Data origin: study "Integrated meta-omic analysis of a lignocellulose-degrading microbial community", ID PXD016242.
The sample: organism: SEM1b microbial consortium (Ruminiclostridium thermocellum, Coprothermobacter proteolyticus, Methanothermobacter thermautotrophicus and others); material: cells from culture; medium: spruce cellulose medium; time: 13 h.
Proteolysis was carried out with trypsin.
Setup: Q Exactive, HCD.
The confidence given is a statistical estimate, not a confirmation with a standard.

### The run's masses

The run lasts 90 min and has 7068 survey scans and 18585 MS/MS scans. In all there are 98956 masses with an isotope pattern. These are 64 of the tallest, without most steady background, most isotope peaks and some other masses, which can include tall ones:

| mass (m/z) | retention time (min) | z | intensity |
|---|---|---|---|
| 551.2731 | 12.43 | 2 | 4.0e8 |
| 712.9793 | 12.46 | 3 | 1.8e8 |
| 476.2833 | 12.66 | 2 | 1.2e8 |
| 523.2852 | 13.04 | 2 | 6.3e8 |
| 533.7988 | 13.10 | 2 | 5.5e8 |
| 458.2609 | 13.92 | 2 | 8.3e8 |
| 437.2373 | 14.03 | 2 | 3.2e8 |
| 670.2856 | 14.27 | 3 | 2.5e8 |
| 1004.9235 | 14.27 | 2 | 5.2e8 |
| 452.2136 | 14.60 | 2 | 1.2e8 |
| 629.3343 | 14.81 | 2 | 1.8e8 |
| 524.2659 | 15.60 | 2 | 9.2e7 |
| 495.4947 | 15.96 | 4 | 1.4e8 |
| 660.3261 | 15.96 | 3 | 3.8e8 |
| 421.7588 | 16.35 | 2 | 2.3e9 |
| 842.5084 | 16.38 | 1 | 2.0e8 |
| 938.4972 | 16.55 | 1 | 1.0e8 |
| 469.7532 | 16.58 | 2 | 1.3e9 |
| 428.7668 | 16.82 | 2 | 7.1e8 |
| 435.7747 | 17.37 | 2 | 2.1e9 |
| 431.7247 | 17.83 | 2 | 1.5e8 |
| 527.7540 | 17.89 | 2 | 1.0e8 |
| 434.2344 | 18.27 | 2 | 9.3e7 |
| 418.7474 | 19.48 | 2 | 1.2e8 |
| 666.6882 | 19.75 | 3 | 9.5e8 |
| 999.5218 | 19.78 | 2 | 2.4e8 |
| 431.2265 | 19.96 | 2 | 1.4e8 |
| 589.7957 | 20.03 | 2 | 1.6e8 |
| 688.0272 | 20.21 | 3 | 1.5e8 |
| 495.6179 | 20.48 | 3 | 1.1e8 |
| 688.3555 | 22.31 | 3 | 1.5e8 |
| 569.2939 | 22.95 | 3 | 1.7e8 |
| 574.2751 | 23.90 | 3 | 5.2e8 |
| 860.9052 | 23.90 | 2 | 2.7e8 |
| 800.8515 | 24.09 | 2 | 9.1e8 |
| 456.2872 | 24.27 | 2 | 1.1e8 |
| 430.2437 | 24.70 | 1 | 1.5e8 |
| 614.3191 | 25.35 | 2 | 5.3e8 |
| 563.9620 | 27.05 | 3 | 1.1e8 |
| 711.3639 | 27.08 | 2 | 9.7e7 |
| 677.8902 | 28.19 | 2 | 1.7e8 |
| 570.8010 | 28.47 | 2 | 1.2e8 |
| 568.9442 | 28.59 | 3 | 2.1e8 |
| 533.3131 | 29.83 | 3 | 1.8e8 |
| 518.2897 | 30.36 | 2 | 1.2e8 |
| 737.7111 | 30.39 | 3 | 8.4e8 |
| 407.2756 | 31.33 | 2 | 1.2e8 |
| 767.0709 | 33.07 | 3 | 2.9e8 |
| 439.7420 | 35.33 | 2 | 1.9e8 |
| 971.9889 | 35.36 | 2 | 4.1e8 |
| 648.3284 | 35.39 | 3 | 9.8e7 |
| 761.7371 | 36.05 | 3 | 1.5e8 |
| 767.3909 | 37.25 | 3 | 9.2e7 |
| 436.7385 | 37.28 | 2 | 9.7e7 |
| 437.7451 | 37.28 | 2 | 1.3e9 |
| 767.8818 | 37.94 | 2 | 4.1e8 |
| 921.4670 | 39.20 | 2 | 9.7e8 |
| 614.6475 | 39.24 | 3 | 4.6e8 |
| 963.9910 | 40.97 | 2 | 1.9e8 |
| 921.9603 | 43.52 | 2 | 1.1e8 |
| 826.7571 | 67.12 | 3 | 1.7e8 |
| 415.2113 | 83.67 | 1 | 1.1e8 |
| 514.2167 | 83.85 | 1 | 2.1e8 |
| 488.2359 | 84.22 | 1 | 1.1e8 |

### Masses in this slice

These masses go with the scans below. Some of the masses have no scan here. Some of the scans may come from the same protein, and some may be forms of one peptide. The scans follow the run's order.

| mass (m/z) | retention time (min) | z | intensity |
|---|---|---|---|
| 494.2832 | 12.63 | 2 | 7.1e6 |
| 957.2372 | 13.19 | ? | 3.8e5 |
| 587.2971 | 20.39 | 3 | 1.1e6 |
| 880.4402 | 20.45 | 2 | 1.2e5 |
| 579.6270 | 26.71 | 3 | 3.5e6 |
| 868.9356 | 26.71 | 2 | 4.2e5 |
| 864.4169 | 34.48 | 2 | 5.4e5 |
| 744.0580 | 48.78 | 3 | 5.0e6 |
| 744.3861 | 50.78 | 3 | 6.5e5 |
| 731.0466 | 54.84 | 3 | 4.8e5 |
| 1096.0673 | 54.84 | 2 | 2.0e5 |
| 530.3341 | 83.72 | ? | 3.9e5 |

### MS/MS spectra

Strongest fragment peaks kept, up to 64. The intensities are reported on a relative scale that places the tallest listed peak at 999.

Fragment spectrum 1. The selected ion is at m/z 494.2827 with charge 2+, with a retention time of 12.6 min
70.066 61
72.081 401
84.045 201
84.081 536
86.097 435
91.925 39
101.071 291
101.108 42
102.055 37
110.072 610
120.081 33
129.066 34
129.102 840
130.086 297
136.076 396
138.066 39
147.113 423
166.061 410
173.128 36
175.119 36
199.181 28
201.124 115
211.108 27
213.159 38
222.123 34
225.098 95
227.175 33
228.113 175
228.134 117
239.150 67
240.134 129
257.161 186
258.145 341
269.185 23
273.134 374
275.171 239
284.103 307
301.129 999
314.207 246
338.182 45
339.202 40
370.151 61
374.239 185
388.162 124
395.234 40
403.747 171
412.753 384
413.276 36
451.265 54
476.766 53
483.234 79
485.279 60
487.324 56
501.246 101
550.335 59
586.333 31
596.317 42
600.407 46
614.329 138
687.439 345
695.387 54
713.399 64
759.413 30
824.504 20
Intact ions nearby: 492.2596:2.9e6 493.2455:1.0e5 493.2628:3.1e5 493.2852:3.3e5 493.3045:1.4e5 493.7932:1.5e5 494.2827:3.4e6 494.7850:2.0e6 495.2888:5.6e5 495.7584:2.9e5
Ranking:
- YHSLIVQK	strong
Protein: Glutamine amidotransferase of anthranilate synthase (Cthe_0874, A3DDS9, Acetivibrio thermocellus)
Identified fragments:
* 72.08 = immonium V
* 84.05 = immonium Q-NH3
* 84.08 = immonium K-NH3
* 86.10 = immonium L/I
* 101.07 = immonium Q
* 101.11 = immonium K
* 110.07 = immonium H
* 129.10 = y1-H2O
* 130.09 = y1-NH3
* 136.08 = immonium Y
* 147.11 = y1
* 173.13 = int. SL-CO
* 199.18 = int. LI-CO
* 201.12 = int. SL
* 213.16 = int. IV
* 225.10 = int. HS
* 227.18 = int. LI
* 228.13 = int. VQ
* 257.16 = y2-H2O
* 258.15 = y2-NH3
* 273.13 = a2
* 275.17 = y2
* 301.13 = b2
* 314.21 = int. SLI
* 338.18 = int. HSL
* 370.15 = b3-H2O
* 374.24 = y3
* 388.16 = b3
* 403.75 = y7-H2O 2+
* 412.75 = y7 2+
* 413.28 = int. SLIV
* 451.27 = int. HSLI
* 483.23 = b4-H2O
* 485.28 = prec-H2O 2+
* 487.32 = y4
* 501.25 = b4
* 586.33 = a5
* 596.32 = b5-H2O
* 600.41 = y5
* 614.33 = b5
* 687.44 = y6
* 695.39 = b6-H2O
* 713.40 = b6
* 824.50 = y7

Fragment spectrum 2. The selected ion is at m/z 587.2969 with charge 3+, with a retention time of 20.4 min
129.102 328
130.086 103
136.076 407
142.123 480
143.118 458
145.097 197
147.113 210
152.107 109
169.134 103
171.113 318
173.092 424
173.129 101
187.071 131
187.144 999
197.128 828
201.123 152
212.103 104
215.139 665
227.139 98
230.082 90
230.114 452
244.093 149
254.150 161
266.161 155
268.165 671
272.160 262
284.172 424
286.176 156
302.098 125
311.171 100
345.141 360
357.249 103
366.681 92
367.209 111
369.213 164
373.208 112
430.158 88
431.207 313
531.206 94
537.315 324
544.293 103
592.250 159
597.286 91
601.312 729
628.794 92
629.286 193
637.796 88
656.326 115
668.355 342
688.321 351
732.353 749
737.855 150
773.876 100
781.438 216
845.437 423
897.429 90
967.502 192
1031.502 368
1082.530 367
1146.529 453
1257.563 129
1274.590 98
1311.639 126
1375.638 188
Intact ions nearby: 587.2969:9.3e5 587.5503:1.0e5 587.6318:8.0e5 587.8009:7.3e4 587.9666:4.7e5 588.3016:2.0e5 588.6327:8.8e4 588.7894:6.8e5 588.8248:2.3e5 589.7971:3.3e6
Ranking:
- ITAVTQDGEIMGLM[+15.9949]HK	very strong
Protein: Glutamine amidotransferase of anthranilate synthase (Cthe_0874, A3DDS9, Acetivibrio thermocellus)
Identified fragments:
* 129.10 = y1-H2O
* 130.09 = y1-NH3
* 143.12 = int. AV-CO
* 145.10 = int. TA-CO
* 147.11 = y1
* 171.11 = int. AV
* 173.09 = int. TA
* 173.13 = int. VT-CO
* 187.07 = int. GE
* 187.14 = a2
* 197.13 = b2-H2O
* 201.12 = int. VT
* 212.10 = int. TQ-H2O
* 215.14 = b2
* 230.11 = int. TQ
* 244.09 = int. QD
* 254.15 = int. TAV-H2O
* 266.16 = y2-H2O
* 268.17 = b3-H2O
* 272.16 = int. TAV
* 284.17 = y2
* 286.18 = b3
* 302.10 = int. DGE
* 345.14 = int. TQD
* 366.68 = y6 2+
* 367.21 = y3-CH4SO
* 373.21 = int. TAVT
* 430.16 = int. QDGE
* 431.21 = y3
* 537.32 = y5-CH4SO
* 544.29 = y4
* 601.31 = y5
* 628.79 = y11-H2O 2+
* 629.29 = y11-NH3 2+
* 637.80 = y11 2+
* 656.33 = y12-CH4SO 2+
* 668.36 = y6-CH4SO
* 688.32 = y12 2+
* 732.35 = y6
* 737.86 = y13 2+
* 781.44 = y7-CH4SO
* 845.44 = y7
* 897.43 = b9-H2O
* 967.50 = y9-CH4SO
* 1031.50 = y9
* 1082.53 = y10-CH4SO
* 1146.53 = y10
* 1257.56 = y11-NH3
* 1274.59 = y11
* 1311.64 = y12-CH4SO
* 1375.64 = y12

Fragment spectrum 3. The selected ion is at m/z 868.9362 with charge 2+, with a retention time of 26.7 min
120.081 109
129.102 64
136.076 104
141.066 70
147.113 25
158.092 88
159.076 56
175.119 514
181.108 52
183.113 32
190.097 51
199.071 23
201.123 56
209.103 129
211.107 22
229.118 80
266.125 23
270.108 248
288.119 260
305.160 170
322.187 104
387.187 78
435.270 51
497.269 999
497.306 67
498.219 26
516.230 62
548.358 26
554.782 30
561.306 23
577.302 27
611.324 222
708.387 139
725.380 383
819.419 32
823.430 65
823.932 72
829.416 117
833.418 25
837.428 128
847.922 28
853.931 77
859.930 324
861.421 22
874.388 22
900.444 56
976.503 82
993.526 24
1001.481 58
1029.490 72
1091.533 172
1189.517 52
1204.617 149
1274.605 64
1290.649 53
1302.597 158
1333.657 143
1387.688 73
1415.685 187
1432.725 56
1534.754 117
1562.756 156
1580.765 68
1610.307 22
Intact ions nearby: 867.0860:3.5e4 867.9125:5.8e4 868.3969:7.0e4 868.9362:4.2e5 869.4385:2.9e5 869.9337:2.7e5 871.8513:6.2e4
Ranking:
- ASEVEIDREC[+57.0215]LIFR	very strong
Protein: Glutamine amidotransferase of anthranilate synthase (Cthe_0874, A3DDS9, Acetivibrio thermocellus)
Identified fragments:
* 120.08 = immonium F
* 141.07 = b2-H2O
* 158.09 = y1-NH3
* 159.08 = b2
* 175.12 = y1
* 201.12 = int. EV-CO
* 211.11 = int. EV-H2O
* 229.12 = int. EV
* 270.11 = b3-H2O
* 288.12 = b3
* 305.16 = y2-NH3
* 322.19 = y2
* 387.19 = b4
* 435.27 = y3
* 497.27 = y7 2+
* 498.22 = b5-H2O
* 516.23 = b5
* 548.36 = y4
* 554.78 = y8 2+
* 611.32 = y9 2+
* 708.39 = y5
* 725.38 = y11 2+
* 819.42 = y6-H2O
* 833.42 = y13 2+
* 837.43 = y6
* 859.93 = prec-H2O 2+
* 900.44 = b8
* 976.50 = y7-NH3
* 993.53 = y7
* 1029.49 = b9
* 1091.53 = y8-NH3
* 1189.52 = b10
* 1204.62 = y9-NH3
* 1274.61 = a11
* 1302.60 = b11
* 1333.66 = y10-NH3
* 1387.69 = a12
* 1415.69 = b12
* 1432.73 = y11-NH3
* 1534.75 = a13
* 1562.76 = b13

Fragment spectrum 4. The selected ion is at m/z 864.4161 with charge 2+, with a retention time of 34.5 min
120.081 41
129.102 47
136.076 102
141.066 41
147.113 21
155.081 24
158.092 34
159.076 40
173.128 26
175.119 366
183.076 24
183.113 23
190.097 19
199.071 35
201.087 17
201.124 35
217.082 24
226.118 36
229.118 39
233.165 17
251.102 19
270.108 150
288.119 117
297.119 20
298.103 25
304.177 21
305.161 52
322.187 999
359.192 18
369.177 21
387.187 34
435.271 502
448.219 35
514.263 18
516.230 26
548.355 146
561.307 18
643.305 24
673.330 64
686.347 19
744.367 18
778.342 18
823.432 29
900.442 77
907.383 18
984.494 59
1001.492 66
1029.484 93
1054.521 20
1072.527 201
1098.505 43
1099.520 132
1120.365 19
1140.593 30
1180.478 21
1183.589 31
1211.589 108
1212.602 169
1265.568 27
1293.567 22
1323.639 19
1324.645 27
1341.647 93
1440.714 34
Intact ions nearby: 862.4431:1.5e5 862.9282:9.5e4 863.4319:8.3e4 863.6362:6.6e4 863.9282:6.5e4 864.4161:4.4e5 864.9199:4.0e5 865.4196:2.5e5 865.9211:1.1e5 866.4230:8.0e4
Relative to scan 3, this peptide measures about 9.04 Da lighter. The peaks in common include that scan's b4, b5, b8, b9, y1, y2, y3 and y4. Shifted by that mass: scan 3's b10 to 1180.48, b11 to 1293.57, y7 to 984.49.
Ranking:
- ASEVEIDREC[+47.9847]LIFR	strong
Protein: Glutamine amidotransferase of anthranilate synthase (Cthe_0874, A3DDS9, Acetivibrio thermocellus)
Identified fragments:
* 120.08 = immonium F
* 141.07 = b2-H2O
* 158.09 = y1-NH3
* 159.08 = b2
* 175.12 = y1
* 199.07 = int. SE-H2O
* 201.12 = int. EV-CO
* 217.08 = int. SE
* 229.12 = int. EV
* 270.11 = b3-H2O
* 288.12 = b3
* 304.18 = y2-H2O
* 305.16 = y2-NH3
* 322.19 = y2
* 359.19 = a4
* 369.18 = b4-H2O
* 387.19 = b4
* 435.27 = y3
* 514.26 = int. EIDR
* 516.23 = b5
* 548.36 = y4
* 900.44 = b8
* 984.49 = y7
* 1001.49 = a9
* 1029.48 = b9
* 1099.52 = y8
* 1180.48 = b10
* 1212.60 = y9
* 1265.57 = a11
* 1293.57 = b11
* 1323.64 = y10-H2O
* 1324.65 = y10-H2O iso1
* 1341.65 = y10
* 1440.71 = y11

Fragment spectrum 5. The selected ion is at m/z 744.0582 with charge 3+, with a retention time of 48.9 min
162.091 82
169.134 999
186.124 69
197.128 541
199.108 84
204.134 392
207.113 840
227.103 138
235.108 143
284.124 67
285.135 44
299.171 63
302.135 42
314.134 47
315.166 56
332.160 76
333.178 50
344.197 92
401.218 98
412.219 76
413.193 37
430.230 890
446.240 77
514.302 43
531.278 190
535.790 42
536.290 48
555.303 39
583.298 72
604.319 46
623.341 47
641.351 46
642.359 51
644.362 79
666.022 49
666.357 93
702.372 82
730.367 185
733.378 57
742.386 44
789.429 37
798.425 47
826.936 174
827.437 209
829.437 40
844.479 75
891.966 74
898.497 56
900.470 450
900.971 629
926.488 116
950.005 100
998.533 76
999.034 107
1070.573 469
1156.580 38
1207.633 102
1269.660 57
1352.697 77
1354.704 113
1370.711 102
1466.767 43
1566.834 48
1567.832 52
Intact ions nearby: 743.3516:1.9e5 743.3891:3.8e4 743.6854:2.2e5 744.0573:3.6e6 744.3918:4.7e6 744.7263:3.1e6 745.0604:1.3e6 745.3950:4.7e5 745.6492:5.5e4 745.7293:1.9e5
Ranking:
- SFPVFGIQFHPESILTPEGK	very strong
Protein: Glutamine amidotransferase of anthranilate synthase (Cthe_0874, A3DDS9, Acetivibrio thermocellus)
Identified fragments:
* 169.13 = int. PV-CO
* 186.12 = y2-H2O
* 197.13 = int. PV
* 199.11 = int. TP
* 204.13 = y2
* 207.11 = a2
* 227.10 = int. PE
* 235.11 = b2
* 284.12 = int. PEG
* 285.14 = int. FH
* 299.17 = int. GIQ
* 314.13 = int. PES
* 315.17 = y3-H2O
* 332.16 = b3
* 333.18 = y3
* 344.20 = int. FPV
* 401.22 = int. PVFG
* 412.22 = y4-H2O
* 413.19 = int. QFH
* 430.23 = y4
* 446.24 = int. FGIQ
* 514.30 = int. PVFGI
* 531.28 = y5
* 535.79 = y10 2+
* 536.29 = y10 2+ iso1
* 604.32 = y11 2+
* 641.35 = int. PESILT
* 642.36 = int. PVFGIQ
* 644.36 = y6
* 666.02 = y18 3+
* 666.36 = y18 3+ iso1
* 798.43 = y14 2+
* 826.94 = y15 2+
* 827.44 = y15 2+ iso1
* 844.48 = y8
* 891.97 = b16-H2O 2+
* 900.47 = y16 2+
* 900.97 = b16 2+
* 950.01 = y17 2+
* 998.53 = y18 2+
* 999.03 = y18 2+ iso1
* 1070.57 = y10
* 1207.63 = y11
* 1354.70 = y12

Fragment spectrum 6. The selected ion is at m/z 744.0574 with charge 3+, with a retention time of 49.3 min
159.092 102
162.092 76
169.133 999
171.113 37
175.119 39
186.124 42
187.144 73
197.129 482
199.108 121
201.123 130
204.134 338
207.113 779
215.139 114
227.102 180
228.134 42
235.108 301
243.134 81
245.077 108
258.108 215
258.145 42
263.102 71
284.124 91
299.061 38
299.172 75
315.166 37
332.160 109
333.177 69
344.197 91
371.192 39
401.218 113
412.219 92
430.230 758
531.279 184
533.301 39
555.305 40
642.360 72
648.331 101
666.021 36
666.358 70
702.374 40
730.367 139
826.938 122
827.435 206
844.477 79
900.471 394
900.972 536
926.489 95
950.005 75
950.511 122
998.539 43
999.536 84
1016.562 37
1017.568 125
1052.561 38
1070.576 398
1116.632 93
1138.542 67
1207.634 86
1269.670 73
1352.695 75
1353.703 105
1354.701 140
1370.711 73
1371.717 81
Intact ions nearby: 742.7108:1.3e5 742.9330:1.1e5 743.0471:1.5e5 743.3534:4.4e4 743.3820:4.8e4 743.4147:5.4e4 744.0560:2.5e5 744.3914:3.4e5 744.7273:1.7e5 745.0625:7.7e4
Same precursor as scan 5 and at about the same time. The peaks in common include that scan's y10, y11, y12, y15 2+, y16 2+, y17 2+, y18 2+ and y18 3+.
Ranking:
- SFPVFGIQFHPESILTPEGK	very strong
Protein: Glutamine amidotransferase of anthranilate synthase (Cthe_0874, A3DDS9, Acetivibrio thermocellus)
Identified fragments:
* 169.13 = int. PV-CO
* 171.11 = int. GI
* 186.12 = y2-H2O
* 187.14 = int. LT-CO
* 197.13 = int. PV
* 199.11 = int. TP
* 201.12 = int. SI
* 204.13 = y2
* 207.11 = a2
* 215.14 = int. LT
* 227.10 = int. PE
* 235.11 = b2
* 284.12 = int. PEG
* 299.17 = int. GIQ
* 315.17 = y3-H2O
* 332.16 = b3
* 333.18 = y3
* 344.20 = int. FPV
* 401.22 = int. PVFG
* 412.22 = y4-H2O
* 430.23 = y4
* 531.28 = y5
* 642.36 = int. PVFGIQ
* 666.02 = y18 3+
* 666.36 = y18 3+ iso1
* 826.94 = y15 2+
* 827.44 = y15 2+ iso1
* 844.48 = y8
* 900.47 = y16 2+
* 900.97 = b16 2+
* 950.01 = y17 2+
* 950.51 = y17 2+ iso1
* 998.54 = y18 2+
* 1052.56 = y10-H2O
* 1070.58 = y10
* 1207.63 = y11
* 1354.70 = y12

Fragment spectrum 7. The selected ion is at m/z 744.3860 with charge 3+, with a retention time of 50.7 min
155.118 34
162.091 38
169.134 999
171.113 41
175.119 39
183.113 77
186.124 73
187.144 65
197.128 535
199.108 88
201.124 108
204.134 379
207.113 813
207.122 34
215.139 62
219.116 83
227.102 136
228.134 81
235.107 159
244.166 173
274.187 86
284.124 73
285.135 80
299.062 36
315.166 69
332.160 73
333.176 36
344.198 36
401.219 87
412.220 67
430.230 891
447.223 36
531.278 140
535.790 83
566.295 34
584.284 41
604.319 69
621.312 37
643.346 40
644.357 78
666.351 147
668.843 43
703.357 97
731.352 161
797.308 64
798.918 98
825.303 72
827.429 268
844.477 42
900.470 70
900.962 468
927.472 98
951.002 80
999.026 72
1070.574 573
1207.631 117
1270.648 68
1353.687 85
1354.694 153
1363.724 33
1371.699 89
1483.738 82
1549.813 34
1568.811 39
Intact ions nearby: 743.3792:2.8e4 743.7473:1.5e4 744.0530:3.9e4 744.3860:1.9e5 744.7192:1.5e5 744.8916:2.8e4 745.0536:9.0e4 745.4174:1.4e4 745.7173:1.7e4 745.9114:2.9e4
Against scan 5, the neutral mass is about 0.98 Da heavier. Shared peaks include that scan's y5, y6, y8, y10, y10 2+, y11, y11 2+ and y12. Shifted by that mass, divided by the ion's charge: that scan's y14 2+ to 798.92, y15 2+ to 827.43, y16 2+ to 900.96, y18 2+ to 999.03, y18 3+ to 666.35.
Ranking:
- SFPVFGIQ[+0.9840]FHPESILTPEGK	very strong
Protein: Glutamine amidotransferase of anthranilate synthase (Cthe_0874, A3DDS9, Acetivibrio thermocellus)
Identified fragments:
* 169.13 = int. PV-CO
* 171.11 = int. GI
* 183.11 = int. SI-H2O
* 186.12 = y2-H2O
* 187.14 = int. LT-CO
* 197.13 = int. PV
* 199.11 = int. TP
* 201.12 = int. SI
* 204.13 = y2
* 207.11 = a2
* 215.14 = int. LT
* 227.10 = int. PE
* 235.11 = b2
* 284.12 = int. PEG
* 285.14 = int. FH
* 315.17 = y3-H2O
* 332.16 = b3
* 333.18 = y3
* 344.20 = int. FPV
* 401.22 = int. PVFG
* 412.22 = y4-H2O
* 430.23 = y4
* 447.22 = int. FGIQ[+0.9840]
* 531.28 = y5
* 535.79 = y10 2+
* 604.32 = y11 2+
* 643.35 = int. PVFGIQ[+0.9840]
* 644.36 = y6
* 666.35 = y18 3+
* 668.84 = y12-H2O 2+
* 798.92 = y14 2+
* 827.43 = y15 2+
* 844.48 = y8
* 900.96 = y16 2+
* 999.03 = y18 2+
* 1070.57 = y10
* 1207.63 = y11
* 1354.69 = y12
* 1483.74 = y13

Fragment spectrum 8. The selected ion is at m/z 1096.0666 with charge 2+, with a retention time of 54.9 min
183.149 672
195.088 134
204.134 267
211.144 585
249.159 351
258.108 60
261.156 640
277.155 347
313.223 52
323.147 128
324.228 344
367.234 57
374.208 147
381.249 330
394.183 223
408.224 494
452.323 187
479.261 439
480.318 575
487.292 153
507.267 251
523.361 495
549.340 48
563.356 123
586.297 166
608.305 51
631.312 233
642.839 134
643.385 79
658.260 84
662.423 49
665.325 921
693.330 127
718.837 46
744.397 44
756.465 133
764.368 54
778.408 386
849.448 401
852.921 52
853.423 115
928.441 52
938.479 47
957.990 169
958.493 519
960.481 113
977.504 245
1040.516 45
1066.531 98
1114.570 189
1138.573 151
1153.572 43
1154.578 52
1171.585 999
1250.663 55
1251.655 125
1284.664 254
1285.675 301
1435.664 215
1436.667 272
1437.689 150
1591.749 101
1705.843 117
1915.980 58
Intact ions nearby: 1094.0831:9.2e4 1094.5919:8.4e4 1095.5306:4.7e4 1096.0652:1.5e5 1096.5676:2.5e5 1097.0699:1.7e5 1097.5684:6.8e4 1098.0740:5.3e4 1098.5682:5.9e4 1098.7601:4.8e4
Ranking:
- YIPILGVC[+47.9847]LGHQAIGEAFGGK	strong
Protein: Glutamine amidotransferase of anthranilate synthase (Cthe_0874, A3DDS9, Acetivibrio thermocellus)
Identified fragments:
* 183.15 = int. IP-CO
* 195.09 = int. GH
* 204.13 = y2
* 211.14 = int. IP
* 249.16 = a2
* 258.11 = int. GEA
* 261.16 = y3
* 277.16 = b2
* 323.15 = int. GHQ
* 324.23 = int. IPI
* 374.21 = b3
* 381.25 = int. PILG
* 394.18 = int. GHQA
* 408.22 = y4
* 479.26 = y5
* 480.32 = int. PILGV
* 487.29 = b4
* 586.30 = y12 2+
* 608.31 = y6
* 631.31 = int. PILGVC[+47.9847]
* 642.84 = y13 2+
* 665.33 = y7
* 756.47 = b7
* 778.41 = y8
* 849.45 = y9
* 852.92 = y17 2+
* 957.99 = y19 2+
* 960.48 = y10-NH3
* 977.50 = y10
* 1114.57 = y11
* 1153.57 = y12-H2O
* 1154.58 = y12-H2O iso1
* 1171.59 = y12
* 1284.66 = y13
* 1285.68 = y13 iso1
* 1435.66 = y14
* 1436.67 = y14 iso1
* 1591.75 = y16

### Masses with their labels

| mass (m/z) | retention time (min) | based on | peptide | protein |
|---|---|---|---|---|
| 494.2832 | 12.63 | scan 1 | YHSLIVQK | Glutamine amidotransferase of anthranilate synthase (A3DDS9) |
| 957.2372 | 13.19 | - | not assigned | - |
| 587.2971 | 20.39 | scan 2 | ITAVTQDGEIMGLM[+15.9949]HK | Glutamine amidotransferase of anthranilate synthase (A3DDS9) |
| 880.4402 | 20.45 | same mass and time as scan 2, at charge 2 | ITAVTQDGEIMGLM[+15.9949]HK | Glutamine amidotransferase of anthranilate synthase (A3DDS9) |
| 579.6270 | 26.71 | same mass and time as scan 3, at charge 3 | ASEVEIDREC[+57.0215]LIFR | Glutamine amidotransferase of anthranilate synthase (A3DDS9) |
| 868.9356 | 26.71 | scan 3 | ASEVEIDREC[+57.0215]LIFR | Glutamine amidotransferase of anthranilate synthase (A3DDS9) |
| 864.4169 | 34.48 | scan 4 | ASEVEIDREC[+47.9847]LIFR | Glutamine amidotransferase of anthranilate synthase (A3DDS9) |
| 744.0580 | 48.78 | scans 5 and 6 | SFPVFGIQFHPESILTPEGK | Glutamine amidotransferase of anthranilate synthase (A3DDS9) |
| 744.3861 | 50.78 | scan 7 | SFPVFGIQ[+0.9840]FHPESILTPEGK | Glutamine amidotransferase of anthranilate synthase (A3DDS9) |
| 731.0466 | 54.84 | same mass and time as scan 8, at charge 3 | YIPILGVC[+47.9847]LGHQAIGEAFGGK | Glutamine amidotransferase of anthranilate synthase (A3DDS9) |
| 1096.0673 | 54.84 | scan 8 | YIPILGVC[+47.9847]LGHQAIGEAFGGK | Glutamine amidotransferase of anthranilate synthase (A3DDS9) |
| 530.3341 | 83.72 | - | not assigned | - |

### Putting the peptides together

- Scans 1, 2, 3, 4, 5, 6, 7 and 8: 5 peptides of Glutamine amidotransferase of anthranilate synthase (Cthe_0874, A3DDS9, Acetivibrio thermocellus). These scans cover residues 75-95, 107-120, 131-138 and 147-182 of its 201 residues.